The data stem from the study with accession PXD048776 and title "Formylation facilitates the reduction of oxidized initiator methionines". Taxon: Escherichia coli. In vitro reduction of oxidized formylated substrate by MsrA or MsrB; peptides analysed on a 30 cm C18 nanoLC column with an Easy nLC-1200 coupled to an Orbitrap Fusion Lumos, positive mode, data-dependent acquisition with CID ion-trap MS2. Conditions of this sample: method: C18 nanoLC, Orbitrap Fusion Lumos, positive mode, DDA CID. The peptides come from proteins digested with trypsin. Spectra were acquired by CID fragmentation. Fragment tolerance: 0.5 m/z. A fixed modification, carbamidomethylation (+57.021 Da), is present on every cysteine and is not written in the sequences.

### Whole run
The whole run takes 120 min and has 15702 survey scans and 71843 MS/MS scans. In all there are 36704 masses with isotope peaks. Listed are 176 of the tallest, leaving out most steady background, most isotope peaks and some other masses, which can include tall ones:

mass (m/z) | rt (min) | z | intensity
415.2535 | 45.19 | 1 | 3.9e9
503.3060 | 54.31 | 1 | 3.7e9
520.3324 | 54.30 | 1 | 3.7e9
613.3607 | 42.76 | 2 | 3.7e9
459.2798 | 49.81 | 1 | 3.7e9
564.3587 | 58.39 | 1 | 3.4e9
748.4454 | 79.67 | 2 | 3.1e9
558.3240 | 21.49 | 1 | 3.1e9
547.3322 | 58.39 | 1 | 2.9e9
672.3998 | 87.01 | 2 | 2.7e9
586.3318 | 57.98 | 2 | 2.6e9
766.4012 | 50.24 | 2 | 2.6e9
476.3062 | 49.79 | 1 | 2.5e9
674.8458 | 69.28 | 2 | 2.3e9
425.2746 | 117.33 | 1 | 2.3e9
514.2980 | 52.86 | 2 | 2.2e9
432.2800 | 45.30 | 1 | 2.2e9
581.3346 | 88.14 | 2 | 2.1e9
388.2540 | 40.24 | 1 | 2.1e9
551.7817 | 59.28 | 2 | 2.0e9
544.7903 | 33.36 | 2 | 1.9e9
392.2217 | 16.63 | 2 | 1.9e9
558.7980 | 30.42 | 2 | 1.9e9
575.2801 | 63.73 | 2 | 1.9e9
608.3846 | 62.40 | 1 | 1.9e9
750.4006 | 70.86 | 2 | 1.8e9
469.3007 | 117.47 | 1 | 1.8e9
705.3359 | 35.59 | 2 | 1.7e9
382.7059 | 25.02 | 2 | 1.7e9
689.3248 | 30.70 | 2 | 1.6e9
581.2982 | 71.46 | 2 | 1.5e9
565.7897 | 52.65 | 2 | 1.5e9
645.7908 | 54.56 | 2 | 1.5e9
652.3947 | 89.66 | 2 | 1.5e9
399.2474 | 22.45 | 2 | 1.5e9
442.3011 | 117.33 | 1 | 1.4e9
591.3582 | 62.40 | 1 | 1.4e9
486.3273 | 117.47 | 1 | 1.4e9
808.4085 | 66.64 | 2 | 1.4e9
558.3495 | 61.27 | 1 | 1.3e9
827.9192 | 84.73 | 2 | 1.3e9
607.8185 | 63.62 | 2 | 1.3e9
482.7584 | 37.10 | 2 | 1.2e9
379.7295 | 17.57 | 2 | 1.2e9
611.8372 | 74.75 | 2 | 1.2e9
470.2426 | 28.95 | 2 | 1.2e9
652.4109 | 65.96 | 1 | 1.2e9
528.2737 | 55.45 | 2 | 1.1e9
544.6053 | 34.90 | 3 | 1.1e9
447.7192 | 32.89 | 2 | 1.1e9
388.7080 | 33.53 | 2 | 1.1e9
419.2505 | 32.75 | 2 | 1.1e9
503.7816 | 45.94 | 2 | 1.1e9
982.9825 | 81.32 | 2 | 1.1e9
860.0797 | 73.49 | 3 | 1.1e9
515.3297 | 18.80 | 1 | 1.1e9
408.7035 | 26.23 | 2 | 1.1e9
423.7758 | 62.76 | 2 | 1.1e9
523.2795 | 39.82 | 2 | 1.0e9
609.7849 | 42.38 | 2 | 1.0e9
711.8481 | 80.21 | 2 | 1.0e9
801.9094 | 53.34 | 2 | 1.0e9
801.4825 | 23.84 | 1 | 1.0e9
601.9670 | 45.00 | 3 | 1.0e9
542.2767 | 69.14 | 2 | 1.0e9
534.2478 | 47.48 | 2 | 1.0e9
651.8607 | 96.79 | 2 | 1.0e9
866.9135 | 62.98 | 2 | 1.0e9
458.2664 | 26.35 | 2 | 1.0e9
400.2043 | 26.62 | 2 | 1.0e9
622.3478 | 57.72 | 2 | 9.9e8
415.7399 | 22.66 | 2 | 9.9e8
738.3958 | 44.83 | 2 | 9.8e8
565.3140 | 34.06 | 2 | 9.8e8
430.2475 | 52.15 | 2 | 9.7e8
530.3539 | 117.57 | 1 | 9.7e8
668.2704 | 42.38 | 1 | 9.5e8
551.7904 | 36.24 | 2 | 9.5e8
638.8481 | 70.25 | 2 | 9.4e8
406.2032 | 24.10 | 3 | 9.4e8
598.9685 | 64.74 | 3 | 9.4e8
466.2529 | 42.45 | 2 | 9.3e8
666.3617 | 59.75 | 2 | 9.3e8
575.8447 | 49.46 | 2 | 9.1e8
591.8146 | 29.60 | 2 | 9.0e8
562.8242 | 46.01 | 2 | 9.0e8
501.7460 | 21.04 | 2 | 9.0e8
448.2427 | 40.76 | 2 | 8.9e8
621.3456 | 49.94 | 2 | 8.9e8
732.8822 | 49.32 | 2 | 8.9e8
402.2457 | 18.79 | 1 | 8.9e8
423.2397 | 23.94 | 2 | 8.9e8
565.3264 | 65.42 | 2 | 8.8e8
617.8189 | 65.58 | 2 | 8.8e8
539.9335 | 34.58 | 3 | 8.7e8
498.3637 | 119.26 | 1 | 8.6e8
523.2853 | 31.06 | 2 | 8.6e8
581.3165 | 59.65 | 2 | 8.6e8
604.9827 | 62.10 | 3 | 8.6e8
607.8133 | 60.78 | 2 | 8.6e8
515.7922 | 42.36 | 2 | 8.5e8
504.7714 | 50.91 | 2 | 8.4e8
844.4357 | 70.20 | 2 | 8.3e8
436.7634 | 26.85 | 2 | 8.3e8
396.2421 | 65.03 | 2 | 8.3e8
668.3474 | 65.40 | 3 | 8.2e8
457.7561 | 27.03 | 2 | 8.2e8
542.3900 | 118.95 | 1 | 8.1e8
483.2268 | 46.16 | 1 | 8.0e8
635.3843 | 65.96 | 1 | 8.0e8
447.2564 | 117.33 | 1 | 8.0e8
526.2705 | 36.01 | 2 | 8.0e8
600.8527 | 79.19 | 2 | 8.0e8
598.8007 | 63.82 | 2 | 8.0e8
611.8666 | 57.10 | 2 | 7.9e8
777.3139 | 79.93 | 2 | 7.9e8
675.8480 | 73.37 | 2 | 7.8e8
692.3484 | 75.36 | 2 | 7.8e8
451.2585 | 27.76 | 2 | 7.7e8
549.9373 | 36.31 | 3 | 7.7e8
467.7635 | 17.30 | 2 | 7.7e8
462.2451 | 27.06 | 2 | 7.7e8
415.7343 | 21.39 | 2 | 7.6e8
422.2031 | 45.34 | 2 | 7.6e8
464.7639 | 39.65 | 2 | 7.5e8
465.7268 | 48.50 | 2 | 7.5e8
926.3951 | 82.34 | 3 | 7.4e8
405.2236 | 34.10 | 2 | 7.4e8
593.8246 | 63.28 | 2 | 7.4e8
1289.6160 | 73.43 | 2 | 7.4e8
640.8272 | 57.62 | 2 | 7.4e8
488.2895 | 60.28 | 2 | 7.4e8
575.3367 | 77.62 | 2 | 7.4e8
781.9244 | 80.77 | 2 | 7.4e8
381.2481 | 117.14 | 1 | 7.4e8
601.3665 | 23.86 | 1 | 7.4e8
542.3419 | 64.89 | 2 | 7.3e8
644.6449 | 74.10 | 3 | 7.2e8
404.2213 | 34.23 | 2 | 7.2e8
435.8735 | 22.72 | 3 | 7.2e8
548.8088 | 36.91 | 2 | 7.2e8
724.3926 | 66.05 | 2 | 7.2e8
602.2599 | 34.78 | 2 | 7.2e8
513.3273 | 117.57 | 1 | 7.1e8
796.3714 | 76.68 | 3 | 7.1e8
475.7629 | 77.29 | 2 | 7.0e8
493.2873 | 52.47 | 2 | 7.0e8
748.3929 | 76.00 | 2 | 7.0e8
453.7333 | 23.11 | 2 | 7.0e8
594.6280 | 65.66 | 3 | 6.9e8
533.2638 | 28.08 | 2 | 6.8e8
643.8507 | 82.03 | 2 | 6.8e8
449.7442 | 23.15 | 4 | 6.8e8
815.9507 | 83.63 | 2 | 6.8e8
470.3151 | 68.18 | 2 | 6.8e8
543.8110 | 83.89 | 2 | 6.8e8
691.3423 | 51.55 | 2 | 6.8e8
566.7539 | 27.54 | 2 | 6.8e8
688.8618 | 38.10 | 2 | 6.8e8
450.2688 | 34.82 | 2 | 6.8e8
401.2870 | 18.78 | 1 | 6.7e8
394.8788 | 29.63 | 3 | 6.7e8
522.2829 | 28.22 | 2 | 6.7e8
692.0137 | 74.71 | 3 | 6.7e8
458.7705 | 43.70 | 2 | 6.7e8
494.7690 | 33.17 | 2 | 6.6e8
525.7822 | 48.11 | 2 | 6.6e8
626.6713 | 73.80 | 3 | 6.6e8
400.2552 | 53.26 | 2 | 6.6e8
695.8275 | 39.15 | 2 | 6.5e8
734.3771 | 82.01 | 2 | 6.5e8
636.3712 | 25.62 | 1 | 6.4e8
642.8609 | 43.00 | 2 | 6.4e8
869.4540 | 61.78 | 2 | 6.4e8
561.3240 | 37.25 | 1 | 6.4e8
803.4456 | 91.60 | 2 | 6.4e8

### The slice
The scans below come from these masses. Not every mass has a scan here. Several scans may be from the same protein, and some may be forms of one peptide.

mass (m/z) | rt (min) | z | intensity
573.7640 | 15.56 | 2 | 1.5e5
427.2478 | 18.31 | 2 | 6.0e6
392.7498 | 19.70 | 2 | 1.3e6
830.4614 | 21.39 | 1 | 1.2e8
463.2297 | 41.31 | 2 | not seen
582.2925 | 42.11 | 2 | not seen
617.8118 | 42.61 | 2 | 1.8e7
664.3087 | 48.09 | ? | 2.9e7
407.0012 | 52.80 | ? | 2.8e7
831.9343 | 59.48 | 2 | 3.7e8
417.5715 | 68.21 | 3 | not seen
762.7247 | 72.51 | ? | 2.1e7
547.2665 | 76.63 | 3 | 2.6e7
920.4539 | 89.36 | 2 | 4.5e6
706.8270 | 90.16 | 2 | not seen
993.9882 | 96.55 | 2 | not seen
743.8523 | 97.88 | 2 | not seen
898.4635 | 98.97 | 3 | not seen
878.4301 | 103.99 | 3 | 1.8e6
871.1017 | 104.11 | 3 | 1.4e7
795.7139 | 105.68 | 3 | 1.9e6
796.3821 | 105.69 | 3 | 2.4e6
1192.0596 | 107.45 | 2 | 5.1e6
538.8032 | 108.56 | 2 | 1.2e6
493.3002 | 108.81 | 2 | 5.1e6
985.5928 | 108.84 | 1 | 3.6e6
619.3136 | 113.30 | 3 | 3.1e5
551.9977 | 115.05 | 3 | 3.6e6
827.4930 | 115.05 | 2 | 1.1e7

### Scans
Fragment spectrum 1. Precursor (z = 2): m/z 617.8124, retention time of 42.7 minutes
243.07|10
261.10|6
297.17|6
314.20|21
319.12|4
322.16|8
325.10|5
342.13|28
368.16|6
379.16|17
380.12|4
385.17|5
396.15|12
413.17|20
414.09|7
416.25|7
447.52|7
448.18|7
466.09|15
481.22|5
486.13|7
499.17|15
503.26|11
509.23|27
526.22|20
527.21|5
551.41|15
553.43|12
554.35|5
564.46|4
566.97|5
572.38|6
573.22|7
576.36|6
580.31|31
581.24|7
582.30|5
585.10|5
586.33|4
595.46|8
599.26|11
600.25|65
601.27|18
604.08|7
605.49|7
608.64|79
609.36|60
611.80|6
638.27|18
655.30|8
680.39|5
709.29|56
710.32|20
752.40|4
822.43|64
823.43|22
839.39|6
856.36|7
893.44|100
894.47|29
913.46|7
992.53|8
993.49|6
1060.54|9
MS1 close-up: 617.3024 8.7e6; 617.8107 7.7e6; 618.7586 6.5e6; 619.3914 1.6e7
Peptide: AGNVALENSGFR - 0.99
Protein: Catalase-peroxidase 1 (katG1, Q7A978) (or a close relative)
Annotation: b3 (243.07); a4 (314.20); y2 (322.16); b4-NH3 (325.10); b4 (342.13); y3 (379.16); y3 iso1 (380.12); a5 (385.17); b5-NH3 (396.15); b5 (413.17); b5 iso1 (414.09); y4-H2O (448.18); y4 (466.09); b6-NH3 (509.23); b6 (526.22); b6 iso1 (527.21); y5 (580.31); y5 iso1 (581.24); precursor-H2O++ (608.64); b7-NH3 (638.27); b7 (655.30); y6 (709.29); y6 iso1 (710.32); b8-NH3 (752.40); y7 (822.43); y7 iso1 (823.43); b9-NH3 (839.39); b9 (856.36); y8 (893.44); y8 iso1 (894.47); b10 (913.46); y9 (992.53); y9 iso1 (993.49); b11 (1060.54)

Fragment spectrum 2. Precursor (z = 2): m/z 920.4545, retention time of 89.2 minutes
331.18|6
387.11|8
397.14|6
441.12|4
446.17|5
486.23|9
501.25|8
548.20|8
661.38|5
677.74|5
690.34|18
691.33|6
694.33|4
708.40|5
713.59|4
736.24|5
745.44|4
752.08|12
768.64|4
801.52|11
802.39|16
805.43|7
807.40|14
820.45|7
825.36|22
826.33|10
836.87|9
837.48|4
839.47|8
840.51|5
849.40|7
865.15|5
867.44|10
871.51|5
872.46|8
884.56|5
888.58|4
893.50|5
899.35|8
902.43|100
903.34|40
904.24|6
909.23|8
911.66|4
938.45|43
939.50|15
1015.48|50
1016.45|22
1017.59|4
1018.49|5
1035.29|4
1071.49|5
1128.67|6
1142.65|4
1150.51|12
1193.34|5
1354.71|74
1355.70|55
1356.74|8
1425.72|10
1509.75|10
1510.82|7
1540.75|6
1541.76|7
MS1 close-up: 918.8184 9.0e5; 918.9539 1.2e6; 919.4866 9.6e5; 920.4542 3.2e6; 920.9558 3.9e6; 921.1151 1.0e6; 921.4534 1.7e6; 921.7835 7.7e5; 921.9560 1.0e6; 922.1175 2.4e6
Peptide: EAVDAPEIIPDPFDPSK - 0.99
Protein: Catalase-peroxidase 1 (katG1, Q7A978) (or a close relative)
Annotation: y3 (331.18); a4 (387.11); b4-H2O (397.14); y4 (446.17); b5 (486.23); y6 (690.34); y6 iso1 (691.33); b7-H2O (694.33); y13++ (713.59); y7 (805.43); b8-H2O (807.40); y15++ (820.45); b8 (825.36); b8 iso1 (826.33); y8-H2O (884.56); y8 (902.43); y8 iso1 (903.34); b9 (938.45); b9 iso1 (939.50); y9 (1015.48); y9 iso1 (1016.45); b10-NH3 (1018.49); y10 (1128.67); b11 (1150.51); y12 (1354.71); y12 iso1 (1355.70); y13 (1425.72); b14 (1509.75); b14 iso1 (1510.82); y14 (1540.75); y14 iso1 (1541.76)

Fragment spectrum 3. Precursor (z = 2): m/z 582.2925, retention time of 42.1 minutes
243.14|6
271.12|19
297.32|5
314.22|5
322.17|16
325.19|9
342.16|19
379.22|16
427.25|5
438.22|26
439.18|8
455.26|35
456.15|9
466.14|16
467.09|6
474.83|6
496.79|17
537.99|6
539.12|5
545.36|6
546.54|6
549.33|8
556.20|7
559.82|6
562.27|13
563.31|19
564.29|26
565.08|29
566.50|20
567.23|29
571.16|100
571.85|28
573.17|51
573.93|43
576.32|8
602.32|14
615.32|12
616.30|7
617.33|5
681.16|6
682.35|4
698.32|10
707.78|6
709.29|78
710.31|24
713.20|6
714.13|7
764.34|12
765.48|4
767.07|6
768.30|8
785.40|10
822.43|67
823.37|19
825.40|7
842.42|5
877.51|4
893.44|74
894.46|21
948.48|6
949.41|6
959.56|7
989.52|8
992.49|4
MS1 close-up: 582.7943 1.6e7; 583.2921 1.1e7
Against scan 1, the neutral mass is about 71.04 Da lighter. Recurring here: scan 1's y2, y3, y4, y6, y7, y8 and y9. Shifted by that mass: scan 1's b4 to 271.12 (b3 here), b5 to 342.16 (b4 here), b6 to 455.26 (b5 here), b9 to 785.40 (b8 here), b10 to 842.42 (b9 here).
Peptide: GNVALENSGFR - 0.99
Protein: Catalase-peroxidase 1 (katG1, Q7A978) (or a close relative)
Annotation: a3 (243.14); b3 (271.12); a4 (314.22); y2 (322.17); b4-NH3 (325.19); b4 (342.16); y3 (379.22); a5 (427.25); b5-NH3 (438.22); b5-NH3 iso1 (439.18); b5 (455.26); b5 iso1 (456.15); y4 (466.14); y4 iso1 (467.09); y9++ (496.79); y5-H2O (562.27); y5-NH3 (563.31); b6-NH3 (567.23); precursor-H2O++ (573.17); b7 (698.32); y6 (709.29); y6 iso1 (710.31); b8-NH3 (768.30); b8 (785.40); y7 (822.43); y7 iso1 (823.37); b9-NH3 (825.40); b9 (842.42); y8 (893.44); y8 iso1 (894.46); b10 (989.52); y9 (992.49)

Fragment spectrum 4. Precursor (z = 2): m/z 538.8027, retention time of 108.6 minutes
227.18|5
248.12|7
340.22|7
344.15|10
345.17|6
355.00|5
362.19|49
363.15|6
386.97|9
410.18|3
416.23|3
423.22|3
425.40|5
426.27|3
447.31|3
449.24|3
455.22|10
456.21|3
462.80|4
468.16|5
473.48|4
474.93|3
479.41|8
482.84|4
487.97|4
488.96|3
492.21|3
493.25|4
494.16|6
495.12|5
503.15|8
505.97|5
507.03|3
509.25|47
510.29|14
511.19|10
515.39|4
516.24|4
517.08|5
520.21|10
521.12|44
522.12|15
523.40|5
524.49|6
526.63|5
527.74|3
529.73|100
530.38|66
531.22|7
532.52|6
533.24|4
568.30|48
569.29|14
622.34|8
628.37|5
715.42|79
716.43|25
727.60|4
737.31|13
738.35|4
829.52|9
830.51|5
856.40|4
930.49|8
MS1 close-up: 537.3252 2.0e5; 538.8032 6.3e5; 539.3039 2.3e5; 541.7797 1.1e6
Peptide: LLLDLFNTQ - 0.99
Protein: D-cysteine desulfhydrase (dcyD, Q8XBC7)
Annotation: b2 (227.18); y2 (248.12); b3 (340.22); y3-H2O (344.15); y3 (362.19); y3 iso1 (363.15); b4 (455.22); b4 iso1 (456.21); y4-NH3 (492.21); y4 (509.25); y4 iso1 (510.29); precursor-H2O++ (529.73); b5 (568.30); b5 iso1 (569.29); y5 (622.34); b6 (715.42); b6 iso1 (716.43); y6 (737.31); y6 iso1 (738.35); b7 (829.52); b7 iso1 (830.51); b8 (930.49)

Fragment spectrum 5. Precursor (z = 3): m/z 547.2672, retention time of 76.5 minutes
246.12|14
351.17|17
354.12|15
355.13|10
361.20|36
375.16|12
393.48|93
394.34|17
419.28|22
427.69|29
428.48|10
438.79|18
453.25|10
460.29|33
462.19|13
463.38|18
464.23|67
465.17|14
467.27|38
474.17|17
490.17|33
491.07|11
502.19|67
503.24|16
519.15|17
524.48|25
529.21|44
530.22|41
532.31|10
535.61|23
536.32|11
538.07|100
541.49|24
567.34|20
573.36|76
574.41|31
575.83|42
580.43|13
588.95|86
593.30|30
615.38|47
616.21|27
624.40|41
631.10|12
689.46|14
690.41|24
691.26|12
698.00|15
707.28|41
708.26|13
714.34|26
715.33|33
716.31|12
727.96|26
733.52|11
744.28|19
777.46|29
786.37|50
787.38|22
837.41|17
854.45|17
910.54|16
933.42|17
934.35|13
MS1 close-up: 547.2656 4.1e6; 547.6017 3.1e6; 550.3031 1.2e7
Peptide: FLNDPQAFNEAFAR - 0.99
Protein: Catalase-peroxidase 1 (katG1, Q7A978) (or a close relative)
Annotation: y2 (246.12); b3 (375.16); y7++ (427.69); a4 (462.19); y8++ (463.38); y4 (464.23); y4 iso1 (465.17); b8++ (467.27); b4 (490.17); b4 iso1 (491.07); b9++ (524.48); precursor-H2O+++ (541.49); y10++ (575.83); b10++ (588.95); y5 (593.30); b11-H2O++ (615.38); b11++ (624.40); y12++ or y6-NH3 (690.41); b12++ (698.00); y6 (707.28); y6 iso1 (708.26); b6 (715.33); b6 iso1 (716.31); b13++ (733.52); b7 (786.37); b7 iso1 (787.38); y7-NH3 (837.41); y7 (854.45); b8 (933.42); b8 iso1 (934.35)

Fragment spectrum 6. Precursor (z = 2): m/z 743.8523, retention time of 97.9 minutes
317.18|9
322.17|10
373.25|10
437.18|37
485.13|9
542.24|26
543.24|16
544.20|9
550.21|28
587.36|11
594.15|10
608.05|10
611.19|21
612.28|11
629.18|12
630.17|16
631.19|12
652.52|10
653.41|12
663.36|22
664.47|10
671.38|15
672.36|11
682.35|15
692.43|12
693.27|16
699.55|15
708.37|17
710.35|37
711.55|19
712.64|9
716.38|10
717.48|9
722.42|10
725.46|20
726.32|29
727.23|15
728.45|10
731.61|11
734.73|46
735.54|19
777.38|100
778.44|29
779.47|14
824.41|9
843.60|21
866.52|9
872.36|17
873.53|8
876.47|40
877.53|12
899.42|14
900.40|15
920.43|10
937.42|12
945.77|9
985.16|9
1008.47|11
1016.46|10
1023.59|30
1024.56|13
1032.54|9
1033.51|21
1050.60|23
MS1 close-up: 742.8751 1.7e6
Peptide: SNDFFVNLLDM[Oxidation]R - 0.99
Protein: Catalase-peroxidase 1 (katG1, Q7A978) (or a close relative)
Annotation: b3 (317.18); y2 (322.17); y3 (437.18); y4 (550.21); b5-NH3 (594.15); b5 (611.19); b5 iso1 (612.28); y5 (663.36); y5 iso1 (664.47); b6-NH3 (693.27); b6 (710.35); b6 iso1 (711.55); precursor-H2O++ (734.73); y6 (777.38); y6 iso1 (778.44); b7 (824.41); y7 (876.47); y7 iso1 (877.53); b8-NH3 (920.43); b8 (937.42); y8 (1023.59); y8 iso1 (1024.56); b9-H2O (1032.54); b9-NH3 (1033.51); b9 (1050.60)

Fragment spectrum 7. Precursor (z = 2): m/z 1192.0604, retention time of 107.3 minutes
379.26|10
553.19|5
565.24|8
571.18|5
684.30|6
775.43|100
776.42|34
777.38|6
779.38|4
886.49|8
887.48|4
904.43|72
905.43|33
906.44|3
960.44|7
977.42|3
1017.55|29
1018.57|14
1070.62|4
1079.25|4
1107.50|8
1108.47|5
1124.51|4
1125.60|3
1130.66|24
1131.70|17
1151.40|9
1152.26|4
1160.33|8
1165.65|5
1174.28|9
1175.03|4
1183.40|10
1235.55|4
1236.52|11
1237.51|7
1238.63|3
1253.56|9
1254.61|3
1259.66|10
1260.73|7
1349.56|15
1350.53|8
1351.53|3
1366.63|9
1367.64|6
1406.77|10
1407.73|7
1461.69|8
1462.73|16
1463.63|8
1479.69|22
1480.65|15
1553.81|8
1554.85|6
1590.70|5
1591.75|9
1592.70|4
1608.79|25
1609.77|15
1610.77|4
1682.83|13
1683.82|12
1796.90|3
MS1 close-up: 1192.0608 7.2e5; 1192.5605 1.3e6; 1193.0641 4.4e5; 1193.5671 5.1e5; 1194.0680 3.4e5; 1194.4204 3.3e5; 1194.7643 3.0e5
Peptide: QDQTDIEM[Oxidation]FELLEPIADGFR - 0.99
Protein: Catalase-peroxidase 1 (katG1, Q7A978) (or a close relative)
Annotation: y3 (379.26); y5 (565.24); b5-NH3 (571.18); b6-NH3 (684.30); y7 (775.43); y7 iso1 (776.42); y8-H2O (886.49); y8 (904.43); y8 iso1 (905.43); b8-NH3 (960.44); b8 (977.42); y9 (1017.55); y9 iso1 (1018.57); y18++ (1070.62); b9-NH3 (1107.50); b9-NH3 iso1 (1108.47); b9 (1124.51); b9 iso1 (1125.60); y10 (1130.66); y10 iso1 (1131.70); precursor-H2O++ (1183.40); b10-H2O (1235.55); b10-NH3 (1236.52); b10-NH3 iso1 (1237.51); b10 (1253.56); b10 iso1 (1254.61); y11 (1259.66); y11 iso1 (1260.73); b11-NH3 (1349.56); b11-NH3 iso1 (1350.53); b11 (1366.63); b11 iso1 (1367.64); y12 (1406.77); y12 iso1 (1407.73); b12-H2O (1461.69); b12-NH3 (1462.73); b12-NH3 iso1 (1463.63); b12 (1479.69); b12 iso1 (1480.65); y13 (1553.81); y13 iso1 (1554.85); b13-H2O (1590.70); b13-NH3 (1591.75); b13-NH3 iso1 (1592.70); b13 (1608.79); b13 iso1 (1609.77); y14 (1682.83); y14 iso1 (1683.82)

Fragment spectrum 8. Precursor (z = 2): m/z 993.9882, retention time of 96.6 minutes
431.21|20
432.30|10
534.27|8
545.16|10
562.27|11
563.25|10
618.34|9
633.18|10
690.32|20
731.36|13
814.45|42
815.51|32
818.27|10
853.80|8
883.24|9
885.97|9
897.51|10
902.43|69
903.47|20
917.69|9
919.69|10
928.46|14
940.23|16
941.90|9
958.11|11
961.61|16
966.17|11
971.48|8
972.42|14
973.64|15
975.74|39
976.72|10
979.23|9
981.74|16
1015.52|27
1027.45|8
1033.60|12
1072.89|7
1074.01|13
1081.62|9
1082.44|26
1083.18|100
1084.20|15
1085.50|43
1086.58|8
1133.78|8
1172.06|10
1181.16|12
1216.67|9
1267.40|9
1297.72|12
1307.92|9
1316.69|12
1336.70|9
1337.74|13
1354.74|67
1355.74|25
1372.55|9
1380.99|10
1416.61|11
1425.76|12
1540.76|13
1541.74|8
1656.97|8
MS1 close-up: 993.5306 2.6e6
Compared with scan 2, this peptide measures about 147.07 Da heavier. Shared peaks include that scan's y6, y8, y9, y12, y13 and y14. Shifted by that mass: scan 2's b5 to 633.18 (b6 here), b8 to 972.42 (b9 here), b9 to 1085.50 (b10 here), b11 to 1297.72 (b12 here), b14 to 1656.97 (b15 here).
Peptide: FEAVDAPEIIPDPFDPSK - 0.90
Protein: Catalase-peroxidase 1 (katG1, Q7A978) (or a close relative)
Annotation: a5 (534.27); b5 (562.27); b6 (633.18); y6 (690.32); y8 (902.43); y8 iso1 (903.47); b9 (972.42); y9 (1015.52); b10 (1085.50); b10 iso1 (1086.58); b12 (1297.72); y12-H2O (1336.70); y12 (1354.74); y12 iso1 (1355.74); y13 (1425.76); y14 (1540.76); b14 (1541.74); b15 (1656.97)

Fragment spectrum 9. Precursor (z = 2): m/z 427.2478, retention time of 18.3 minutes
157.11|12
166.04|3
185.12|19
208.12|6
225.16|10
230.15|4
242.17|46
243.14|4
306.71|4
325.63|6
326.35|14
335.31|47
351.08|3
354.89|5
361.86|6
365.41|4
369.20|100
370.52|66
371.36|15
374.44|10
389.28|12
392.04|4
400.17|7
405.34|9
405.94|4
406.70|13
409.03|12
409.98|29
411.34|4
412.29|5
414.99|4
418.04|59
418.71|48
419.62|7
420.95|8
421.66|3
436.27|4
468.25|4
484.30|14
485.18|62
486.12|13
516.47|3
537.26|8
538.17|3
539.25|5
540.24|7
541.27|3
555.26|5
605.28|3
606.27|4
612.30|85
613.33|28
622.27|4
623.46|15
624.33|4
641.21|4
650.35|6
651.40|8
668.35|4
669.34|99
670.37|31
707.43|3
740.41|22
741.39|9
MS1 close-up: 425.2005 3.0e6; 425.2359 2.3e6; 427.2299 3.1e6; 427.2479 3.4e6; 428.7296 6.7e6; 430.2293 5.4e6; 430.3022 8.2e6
Peptide: IAGGHTLGK - 0.99
Protein: Catalase-peroxidase 1 (katG1, Q7A978) (or a close relative)
Annotation: a2 (157.11); b2 (185.12); b3-NH3 (225.16); b3 (242.17); y6++ (306.71); y7++ (335.31); y4-H2O (400.17); precursor-H2O++ (418.04); b5 (436.27); y5 (555.26); y6 (612.30); y6 iso1 (613.33); b7 (650.35); y7-H2O (651.40); y7 (669.34); y7 iso1 (670.37); b8 (707.43); y8 (740.41); y8 iso1 (741.39)

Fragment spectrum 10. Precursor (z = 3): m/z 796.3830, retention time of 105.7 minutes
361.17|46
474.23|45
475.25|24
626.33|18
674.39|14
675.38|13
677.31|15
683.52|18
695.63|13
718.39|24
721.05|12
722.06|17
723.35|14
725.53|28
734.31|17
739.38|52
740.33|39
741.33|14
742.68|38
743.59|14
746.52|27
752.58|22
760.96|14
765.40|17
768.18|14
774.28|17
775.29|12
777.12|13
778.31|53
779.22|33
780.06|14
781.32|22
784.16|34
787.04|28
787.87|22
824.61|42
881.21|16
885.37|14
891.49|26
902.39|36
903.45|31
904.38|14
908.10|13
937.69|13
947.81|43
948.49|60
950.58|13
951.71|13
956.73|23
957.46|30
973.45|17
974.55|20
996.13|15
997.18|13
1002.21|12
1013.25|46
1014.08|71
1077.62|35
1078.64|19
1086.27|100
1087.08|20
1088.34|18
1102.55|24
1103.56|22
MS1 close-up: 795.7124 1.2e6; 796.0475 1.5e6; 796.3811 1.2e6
Peptide: TNPAELLYAEDFAEM[Oxidation]SLIEGR picked at isotope +2 - 0.90
Protein: DNA mismatch repair protein MutS (mutS, P23909)
Annotation: y3 (361.17); y4 (474.23); b6 (626.33); y6 (674.39); b13++ (718.39); b7 (739.38); y13++ (742.68); b8 (902.39); y8 (950.58); b9 (973.45); b18++ (1013.25); b19++ (1077.62); b10 (1102.55)

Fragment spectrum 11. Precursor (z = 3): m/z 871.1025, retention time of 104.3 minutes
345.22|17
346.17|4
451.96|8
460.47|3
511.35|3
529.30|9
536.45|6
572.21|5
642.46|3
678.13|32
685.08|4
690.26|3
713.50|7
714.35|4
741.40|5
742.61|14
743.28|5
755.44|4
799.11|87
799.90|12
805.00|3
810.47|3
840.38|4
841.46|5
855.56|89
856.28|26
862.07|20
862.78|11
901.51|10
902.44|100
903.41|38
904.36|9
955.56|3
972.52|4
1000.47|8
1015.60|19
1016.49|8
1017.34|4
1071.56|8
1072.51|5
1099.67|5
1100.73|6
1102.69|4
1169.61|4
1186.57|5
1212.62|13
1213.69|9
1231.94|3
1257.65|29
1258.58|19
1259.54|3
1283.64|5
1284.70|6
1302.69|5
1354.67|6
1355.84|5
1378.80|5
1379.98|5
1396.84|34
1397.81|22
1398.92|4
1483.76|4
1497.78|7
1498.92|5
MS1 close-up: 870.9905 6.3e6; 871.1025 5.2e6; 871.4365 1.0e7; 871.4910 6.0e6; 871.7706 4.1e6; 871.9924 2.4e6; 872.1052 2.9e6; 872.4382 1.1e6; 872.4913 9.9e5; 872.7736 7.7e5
Compared with scan 8, the neutral mass is about 624.32 Da heavier. The peaks in common include that scan's y6, y8 and y9. Shifted by that mass: scan 8's b5 to 1186.57 (b12 here).
Peptide: SPAGAIQFEAVDAPEIIPDPFDPSK - 0.99
Protein: Catalase-peroxidase 1 (katG1, Q7A978) (or a close relative)
Annotation: y8++ (451.96); y12++ or b14++ (678.13); y6 (690.26); y13++ (713.50); b15++ (742.61); b8-NH3 (755.44); b16++ (799.11); b17++ (855.56); y16++ (856.28); b9 (901.51); y8 (902.44); y8 iso1 (903.41); b10-NH3 (955.56); b10 (972.52); y9 (1015.60); y9 iso1 (1016.49); b11 (1071.56); b11 iso1 (1072.51); b12 (1186.57); y11 or b13 (1257.65); b15 (1483.76)

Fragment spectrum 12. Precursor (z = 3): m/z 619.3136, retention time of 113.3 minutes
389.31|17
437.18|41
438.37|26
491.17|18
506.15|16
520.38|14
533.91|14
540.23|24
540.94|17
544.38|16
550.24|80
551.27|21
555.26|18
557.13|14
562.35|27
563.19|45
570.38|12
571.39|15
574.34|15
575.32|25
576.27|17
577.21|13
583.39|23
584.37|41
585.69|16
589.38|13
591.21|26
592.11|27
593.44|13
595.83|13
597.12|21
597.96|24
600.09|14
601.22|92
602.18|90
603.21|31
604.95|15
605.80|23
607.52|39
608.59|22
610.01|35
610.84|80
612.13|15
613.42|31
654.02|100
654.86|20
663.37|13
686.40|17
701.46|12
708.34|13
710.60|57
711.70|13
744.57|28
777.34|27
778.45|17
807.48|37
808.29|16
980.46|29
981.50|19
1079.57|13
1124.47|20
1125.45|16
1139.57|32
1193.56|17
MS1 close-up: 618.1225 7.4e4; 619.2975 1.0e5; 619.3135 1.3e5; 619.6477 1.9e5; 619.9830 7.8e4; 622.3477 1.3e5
Against scan 6, the neutral mass is about 369.23 Da heavier. Shared peaks include scan 6's y3, y4, y5 and y6. Shifted by that mass: that scan's b3 to 686.40 (b7 here), b5 to 980.46 (b9 here), b6 to 1079.57 (b10 here), b7 to 1193.56 (b11 here).
Peptide: VGVLSN[Deamidated]DFFVNLLDM[Oxidation]R - 0.95
Protein: Catalase-peroxidase 1 (katG1, Q7A978) (or a close relative)
Annotation: y6++ (389.31); y3 (437.18); b10++ (540.23); y4 (550.24); y4 iso1 (551.27); b6 (571.39); y9++ (585.69); precursor-H2O+++ (613.42); b12++ (654.02); y5 (663.37); b7 (686.40); b13++ (710.60); y12++ (744.57); y6 (777.34); y6 iso1 (778.45); b9 (980.46); b9 iso1 (981.50); b10 (1079.57); b11 (1193.56)

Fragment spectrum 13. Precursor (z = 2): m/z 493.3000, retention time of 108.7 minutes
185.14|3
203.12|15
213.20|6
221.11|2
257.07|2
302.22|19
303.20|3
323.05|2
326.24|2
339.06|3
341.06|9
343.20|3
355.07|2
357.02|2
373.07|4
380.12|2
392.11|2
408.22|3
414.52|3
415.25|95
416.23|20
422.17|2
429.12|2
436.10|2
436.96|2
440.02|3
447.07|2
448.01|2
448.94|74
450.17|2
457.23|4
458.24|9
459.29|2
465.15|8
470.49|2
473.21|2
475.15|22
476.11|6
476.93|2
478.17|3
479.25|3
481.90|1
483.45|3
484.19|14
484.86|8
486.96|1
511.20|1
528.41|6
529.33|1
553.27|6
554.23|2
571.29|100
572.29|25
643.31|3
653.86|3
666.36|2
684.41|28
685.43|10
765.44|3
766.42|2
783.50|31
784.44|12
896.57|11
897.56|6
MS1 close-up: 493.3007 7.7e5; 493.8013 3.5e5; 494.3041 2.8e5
Peptide: ASLADIIVLA - 0.99
Protein: Catalase-peroxidase 1 (katG1, Q7A978) (or a close relative)
Annotation: y2-H2O (185.14); y2 (203.12); y3 (302.22); b4 (343.20); y4 (415.25); y4 iso1 (416.23); b5 (458.24); b5 iso1 (459.29); precursor-H2O++ (484.19); y5 (528.41); y5 iso1 (529.33); b6-H2O (553.27); b6-H2O iso1 (554.23); b6 (571.29); b6 iso1 (572.29); b7 (684.41); b7 iso1 (685.43); b8-H2O (765.44); b8-H2O iso1 (766.42); b8 (783.50); b8 iso1 (784.44); b9 (896.57); b9 iso1 (897.56)

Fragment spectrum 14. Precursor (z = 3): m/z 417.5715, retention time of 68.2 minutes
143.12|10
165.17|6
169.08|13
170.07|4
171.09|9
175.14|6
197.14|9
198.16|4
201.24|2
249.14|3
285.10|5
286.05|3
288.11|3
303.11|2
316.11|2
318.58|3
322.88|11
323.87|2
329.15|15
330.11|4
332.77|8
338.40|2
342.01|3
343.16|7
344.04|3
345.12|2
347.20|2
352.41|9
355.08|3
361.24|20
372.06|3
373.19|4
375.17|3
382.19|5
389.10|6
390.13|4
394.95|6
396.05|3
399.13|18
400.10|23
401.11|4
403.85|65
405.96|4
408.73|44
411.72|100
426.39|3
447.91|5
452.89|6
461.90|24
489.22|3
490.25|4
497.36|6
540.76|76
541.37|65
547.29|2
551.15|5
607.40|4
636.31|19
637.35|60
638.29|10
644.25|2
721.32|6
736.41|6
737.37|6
Peptide: GLSIHVPFAPGR - 0.99
Protein: Catalase-peroxidase 1 (katG1, Q7A978) (or a close relative)
Annotation: a2 (143.12); b2 (171.09); y1 (175.14); y6++ (322.88); y3 (329.15); y10+++ (361.24); y4 (400.10); y4 iso1 (401.11); precursor-H2O+++ (411.72); b9++ (461.90); b5-H2O (490.25); y10++ (540.76); y5 (547.29); b6 (607.40); y6 (644.25)

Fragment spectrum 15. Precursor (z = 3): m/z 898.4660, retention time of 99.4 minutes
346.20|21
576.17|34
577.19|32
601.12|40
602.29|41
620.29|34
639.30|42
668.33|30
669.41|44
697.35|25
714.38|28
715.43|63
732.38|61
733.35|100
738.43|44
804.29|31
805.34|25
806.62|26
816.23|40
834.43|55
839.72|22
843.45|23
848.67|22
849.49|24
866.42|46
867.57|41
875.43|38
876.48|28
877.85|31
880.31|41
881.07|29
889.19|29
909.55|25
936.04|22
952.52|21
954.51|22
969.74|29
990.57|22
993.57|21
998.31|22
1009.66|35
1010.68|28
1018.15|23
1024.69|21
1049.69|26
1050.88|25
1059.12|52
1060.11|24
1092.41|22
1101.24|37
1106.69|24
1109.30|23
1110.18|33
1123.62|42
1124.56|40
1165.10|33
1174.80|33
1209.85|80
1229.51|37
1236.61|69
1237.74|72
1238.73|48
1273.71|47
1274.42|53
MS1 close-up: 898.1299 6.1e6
Peptide: STYMRQTALIALM[Oxidation]AYIGSYVPAQK picked at isotope +1 - 0.25
Protein: DNA mismatch repair protein MutS (mutS, P23909), if the peptide is right
Annotation: y3 (346.20); b5 (639.30); y8 (849.49); b15++ (866.42); y16++ (877.85); y18-H2O++ (954.51); b22++ (1209.85); b11 (1236.61); b23++ (1273.71)

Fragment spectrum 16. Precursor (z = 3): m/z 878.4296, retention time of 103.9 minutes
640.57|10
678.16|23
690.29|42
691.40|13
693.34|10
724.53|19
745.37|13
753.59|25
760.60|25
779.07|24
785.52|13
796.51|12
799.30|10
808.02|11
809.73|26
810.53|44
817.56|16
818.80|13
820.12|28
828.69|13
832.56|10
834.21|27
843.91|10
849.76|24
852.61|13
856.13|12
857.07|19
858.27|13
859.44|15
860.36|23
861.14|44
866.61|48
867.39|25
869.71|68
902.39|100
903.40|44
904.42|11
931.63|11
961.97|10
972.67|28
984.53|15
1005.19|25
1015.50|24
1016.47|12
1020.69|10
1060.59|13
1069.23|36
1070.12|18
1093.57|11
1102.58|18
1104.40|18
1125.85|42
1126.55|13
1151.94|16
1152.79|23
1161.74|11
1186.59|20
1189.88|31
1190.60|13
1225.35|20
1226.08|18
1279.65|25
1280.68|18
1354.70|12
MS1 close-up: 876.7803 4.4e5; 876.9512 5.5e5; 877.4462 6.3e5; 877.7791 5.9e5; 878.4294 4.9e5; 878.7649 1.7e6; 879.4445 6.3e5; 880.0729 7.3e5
Peptide: none found

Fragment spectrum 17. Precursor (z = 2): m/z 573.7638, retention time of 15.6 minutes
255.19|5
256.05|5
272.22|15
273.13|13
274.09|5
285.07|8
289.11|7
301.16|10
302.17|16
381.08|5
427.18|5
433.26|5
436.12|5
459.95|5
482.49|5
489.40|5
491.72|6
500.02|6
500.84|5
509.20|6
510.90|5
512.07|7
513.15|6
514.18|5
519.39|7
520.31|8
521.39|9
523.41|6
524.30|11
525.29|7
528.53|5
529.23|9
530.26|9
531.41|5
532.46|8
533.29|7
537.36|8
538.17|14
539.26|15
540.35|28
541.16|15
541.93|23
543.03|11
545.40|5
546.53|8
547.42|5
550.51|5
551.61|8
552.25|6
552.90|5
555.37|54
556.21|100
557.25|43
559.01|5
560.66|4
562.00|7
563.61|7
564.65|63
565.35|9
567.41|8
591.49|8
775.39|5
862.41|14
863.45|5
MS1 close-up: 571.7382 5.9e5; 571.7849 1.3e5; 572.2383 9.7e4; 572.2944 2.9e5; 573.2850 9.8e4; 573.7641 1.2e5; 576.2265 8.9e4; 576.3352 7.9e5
Peptide: M[Oxidation]HSVQDGAASK - 0.60
Protein: DNA mismatch repair protein MutS (mutS, P23909), if the peptide is right
Annotation: b2 (285.07); y5 (433.26); precursor-H2O++ (564.65); y8 (775.39); y9 (862.41); y9 iso1 (863.45)

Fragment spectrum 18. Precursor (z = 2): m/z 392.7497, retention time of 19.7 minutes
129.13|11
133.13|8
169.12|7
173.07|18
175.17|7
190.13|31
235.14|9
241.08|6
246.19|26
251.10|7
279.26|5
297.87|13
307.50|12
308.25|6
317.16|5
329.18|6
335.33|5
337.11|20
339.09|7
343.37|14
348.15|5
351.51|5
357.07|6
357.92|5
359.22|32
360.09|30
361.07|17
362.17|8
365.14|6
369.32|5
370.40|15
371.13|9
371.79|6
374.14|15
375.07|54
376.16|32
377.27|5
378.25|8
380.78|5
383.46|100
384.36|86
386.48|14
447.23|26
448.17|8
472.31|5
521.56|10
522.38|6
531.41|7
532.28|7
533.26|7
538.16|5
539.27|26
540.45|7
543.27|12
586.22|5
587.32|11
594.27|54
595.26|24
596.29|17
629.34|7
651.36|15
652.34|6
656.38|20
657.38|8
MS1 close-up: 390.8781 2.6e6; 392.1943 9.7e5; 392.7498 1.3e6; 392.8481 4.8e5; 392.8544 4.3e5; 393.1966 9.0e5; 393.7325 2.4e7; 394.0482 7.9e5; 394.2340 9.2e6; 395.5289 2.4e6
Peptide: KLAPEVK - 0.98
Protein: Dihydromonapterin reductase (folM, P0AFS4)
Annotation: y1-H2O (129.13); y2 (246.19); y3 (375.07); precursor-H2O++ (383.46); y4 (472.31); b5 (539.27); b5 iso1 (540.45); y5 (543.27); y6 (656.38); y6 iso1 (657.38)

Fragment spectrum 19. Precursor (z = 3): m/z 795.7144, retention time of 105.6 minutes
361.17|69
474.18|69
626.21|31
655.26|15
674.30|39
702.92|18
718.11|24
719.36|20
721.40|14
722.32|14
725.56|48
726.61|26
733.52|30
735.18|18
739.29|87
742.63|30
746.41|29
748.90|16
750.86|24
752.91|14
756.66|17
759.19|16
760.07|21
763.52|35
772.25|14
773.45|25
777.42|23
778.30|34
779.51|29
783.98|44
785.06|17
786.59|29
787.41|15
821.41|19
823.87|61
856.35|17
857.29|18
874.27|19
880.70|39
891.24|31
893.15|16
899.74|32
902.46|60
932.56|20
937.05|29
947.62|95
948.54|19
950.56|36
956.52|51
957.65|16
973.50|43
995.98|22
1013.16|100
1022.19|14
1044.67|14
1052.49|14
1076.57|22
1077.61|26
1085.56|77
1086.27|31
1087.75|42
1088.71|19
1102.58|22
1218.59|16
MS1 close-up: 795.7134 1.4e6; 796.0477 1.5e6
Peptide: TNPAELLYAEDFAEM[Oxidation]SLIEGR - 0.99
Protein: DNA mismatch repair protein MutS (mutS, P23909)
Annotation: y3 (361.17); y4 (474.18); b6 (626.21); y6 (674.30); b7-H2O (721.40); b7-NH3 (722.32); b7 (739.29); y13++ (742.63); y7 (821.41); y14++ (823.87); b15++ (856.35); y15++ (880.70); b16++ (899.74); b8 (902.46); y16++ (937.05); b17-H2O++ (947.62); y8 (950.56); b17++ (956.52); b9 (973.50); b18++ (1013.16); b19++ (1077.61); y19++ (1085.56); b10 (1102.58)

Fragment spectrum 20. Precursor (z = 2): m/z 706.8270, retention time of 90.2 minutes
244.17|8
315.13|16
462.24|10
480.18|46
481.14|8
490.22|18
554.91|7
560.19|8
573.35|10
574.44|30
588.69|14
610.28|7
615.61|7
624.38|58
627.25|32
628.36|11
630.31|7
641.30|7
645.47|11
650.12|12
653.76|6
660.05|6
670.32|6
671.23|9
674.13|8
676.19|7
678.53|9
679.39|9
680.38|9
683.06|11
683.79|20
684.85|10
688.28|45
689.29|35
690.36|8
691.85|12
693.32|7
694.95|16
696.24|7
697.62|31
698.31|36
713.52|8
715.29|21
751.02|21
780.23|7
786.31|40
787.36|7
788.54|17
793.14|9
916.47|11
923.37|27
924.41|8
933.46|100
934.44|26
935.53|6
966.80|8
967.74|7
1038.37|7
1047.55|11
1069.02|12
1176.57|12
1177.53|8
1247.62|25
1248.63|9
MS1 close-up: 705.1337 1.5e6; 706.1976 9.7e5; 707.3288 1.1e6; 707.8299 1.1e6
Against scan 5, the neutral mass is about 227.14 Da lighter. Recurring here: scan 5's b4, b6, b7 and b8. Moved by the same mass: that scan's y6 to 480.18 (y4 here), y7 to 627.25 (y5 here).
Peptide: FLNDPQAFNEAF - 0.99
Protein: Catalase-peroxidase 1 (katG1, Q7A978) (or a close relative)
Annotation: b2-NH3 (244.17); a4 (462.24); y4 (480.18); y4 iso1 (481.14); b4 (490.22); y5-NH3 (610.28); y5 (627.25); y5 iso1 (628.36); precursor-H2O++ (697.62); y6 (698.31); b6 (715.29); b7 (786.31); b7 iso1 (787.36); b8-NH3 (916.47); y8 (923.37); y8 iso1 (924.41); b8 (933.46); b8 iso1 (934.44); y9 (1038.37); b9 (1047.55); b10 (1176.57); b10 iso1 (1177.53); b11 (1247.62); b11 iso1 (1248.63)

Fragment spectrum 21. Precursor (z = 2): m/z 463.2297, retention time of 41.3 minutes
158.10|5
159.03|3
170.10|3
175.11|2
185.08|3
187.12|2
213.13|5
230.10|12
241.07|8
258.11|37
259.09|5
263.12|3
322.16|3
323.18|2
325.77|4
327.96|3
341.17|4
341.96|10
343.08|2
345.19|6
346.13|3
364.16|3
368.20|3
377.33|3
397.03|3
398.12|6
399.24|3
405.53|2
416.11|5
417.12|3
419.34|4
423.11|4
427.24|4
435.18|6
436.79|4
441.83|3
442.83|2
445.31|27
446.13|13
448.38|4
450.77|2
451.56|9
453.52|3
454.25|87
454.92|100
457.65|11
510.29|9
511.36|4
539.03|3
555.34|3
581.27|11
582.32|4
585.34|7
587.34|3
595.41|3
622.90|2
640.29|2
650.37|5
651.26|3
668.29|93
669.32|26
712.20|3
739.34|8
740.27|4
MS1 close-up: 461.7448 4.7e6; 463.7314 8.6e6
Peptide: WASASTFR - 0.99
Protein: Catalase-peroxidase 1 (katG1, Q7A978) (or a close relative)
Annotation: y1-NH3 (158.10); y1 (175.11); a2 (230.10); b2-NH3 (241.07); b2 (258.11); y2 (322.16); b3 (345.19); b4-H2O (398.12); b4 (416.11); y3 (423.11); precursor-H2O++ (454.25); y4 (510.29); y4 iso1 (511.36); y5 (581.27); y5 iso1 (582.32); y6-H2O (650.37); y6 (668.29); y6 iso1 (669.32); y7 (739.34); y7 iso1 (740.27)

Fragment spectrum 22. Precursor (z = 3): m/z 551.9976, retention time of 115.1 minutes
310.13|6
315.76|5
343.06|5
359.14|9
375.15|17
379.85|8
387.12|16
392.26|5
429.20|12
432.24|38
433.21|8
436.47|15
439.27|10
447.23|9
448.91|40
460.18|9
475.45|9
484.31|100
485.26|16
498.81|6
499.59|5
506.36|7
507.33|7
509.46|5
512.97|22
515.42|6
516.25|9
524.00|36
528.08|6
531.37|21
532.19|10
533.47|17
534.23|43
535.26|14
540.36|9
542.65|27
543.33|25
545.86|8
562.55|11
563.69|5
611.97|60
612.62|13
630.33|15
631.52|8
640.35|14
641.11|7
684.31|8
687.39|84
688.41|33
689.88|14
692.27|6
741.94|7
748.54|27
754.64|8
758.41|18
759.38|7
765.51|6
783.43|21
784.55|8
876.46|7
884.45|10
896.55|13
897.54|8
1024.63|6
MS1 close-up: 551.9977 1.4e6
Against scan 13, the neutral mass is about 668.39 Da heavier. Shared peaks include that scan's b7, b8 and b9.
Peptide: ASLADIIVLAGVVGVEK - 0.99
Protein: Catalase-peroxidase 1 (katG1, Q7A978) (or a close relative)
Annotation: y6++ (315.76); y3 (375.15); y8++ (379.85); b8++ (392.26); y4 (432.24); y4 iso1 (433.21); y9++ (436.47); b9++ (448.91); b10-H2O++ (475.45); b10++ (484.31); b11++ (512.97); y5 (531.37); y11-H2O++ (533.47); y11++ (542.65); a6 (543.33); b12++ (562.55); b13++ (611.97); y6 (630.33); b14++ (640.35); b7 (684.31); y7 (687.39); y7 iso1 (688.41); b15++ (689.88); y15++ (748.54); b16++ (754.64); y8 (758.41); y8 iso1 (759.38); b8-H2O (765.51); b8 (783.43); b8 iso1 (784.55); b9 (896.55); b9 iso1 (897.54); b11 (1024.63)

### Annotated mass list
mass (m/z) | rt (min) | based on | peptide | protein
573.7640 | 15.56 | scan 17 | M[Oxidation]HSVQDGAASK (uncertain) | mutS, if the peptide is right
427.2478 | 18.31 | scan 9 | IAGGHTLGK | katG1 (or a close relative)
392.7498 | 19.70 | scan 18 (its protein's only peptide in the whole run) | KLAPEVK | folM (rests on one peptide)
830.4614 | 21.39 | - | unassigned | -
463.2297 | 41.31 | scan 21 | WASASTFR | katG1 (or a close relative)
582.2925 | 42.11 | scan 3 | GNVALENSGFR | katG1 (or a close relative)
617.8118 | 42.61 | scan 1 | AGNVALENSGFR | katG1 (or a close relative)
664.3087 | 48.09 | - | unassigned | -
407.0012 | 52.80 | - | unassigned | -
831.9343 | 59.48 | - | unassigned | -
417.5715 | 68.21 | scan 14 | GLSIHVPFAPGR | katG1 (or a close relative)
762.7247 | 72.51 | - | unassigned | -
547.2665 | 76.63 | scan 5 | FLNDPQAFNEAFAR | katG1 (or a close relative)
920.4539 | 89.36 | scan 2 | EAVDAPEIIPDPFDPSK | katG1 (or a close relative)
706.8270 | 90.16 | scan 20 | FLNDPQAFNEAF | katG1 (or a close relative)
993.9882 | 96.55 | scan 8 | FEAVDAPEIIPDPFDPSK | katG1 (or a close relative)
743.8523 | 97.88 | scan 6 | SNDFFVNLLDM[Oxidation]R | katG1 (or a close relative)
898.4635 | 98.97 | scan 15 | STYMRQTALIALM[Oxidation]AYIGSYVPAQK picked at isotope +1 (only a guess) | mutS, if the peptide is right
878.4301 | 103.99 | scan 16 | unassigned | -
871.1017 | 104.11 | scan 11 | SPAGAIQFEAVDAPEIIPDPFDPSK | katG1 (or a close relative)
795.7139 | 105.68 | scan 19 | TNPAELLYAEDFAEM[Oxidation]SLIEGR | mutS
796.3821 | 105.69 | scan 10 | TNPAELLYAEDFAEM[Oxidation]SLIEGR picked at isotope +2 | mutS
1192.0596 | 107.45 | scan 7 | QDQTDIEM[Oxidation]FELLEPIADGFR | katG1 (or a close relative)
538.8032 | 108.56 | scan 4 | LLLDLFNTQ | dcyD
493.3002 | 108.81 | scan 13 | ASLADIIVLA | katG1 (or a close relative)
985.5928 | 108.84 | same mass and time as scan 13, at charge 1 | ASLADIIVLA | katG1 (or a close relative)
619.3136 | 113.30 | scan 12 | VGVLSN[Deamidated]DFFVNLLDM[Oxidation]R | katG1 (or a close relative)
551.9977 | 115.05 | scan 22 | ASLADIIVLAGVVGVEK | katG1 (or a close relative)
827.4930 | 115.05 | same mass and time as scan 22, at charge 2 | ASLADIIVLAGVVGVEK | katG1 (or a close relative)

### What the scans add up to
- Scans 1, 2, 3, 5, 6, 7, 8, 9, 11, 12, 13, 14, 20, 21 and 22: 15 peptides of Catalase-peroxidase 1 (katG1, Q7A978). These scans cover residues 166-177, 263-271, 343-367, 393-406, 472-479, 523-539, 545-556, 561-580 and 635-650 of its 726 residues. Each could also come from a close relative.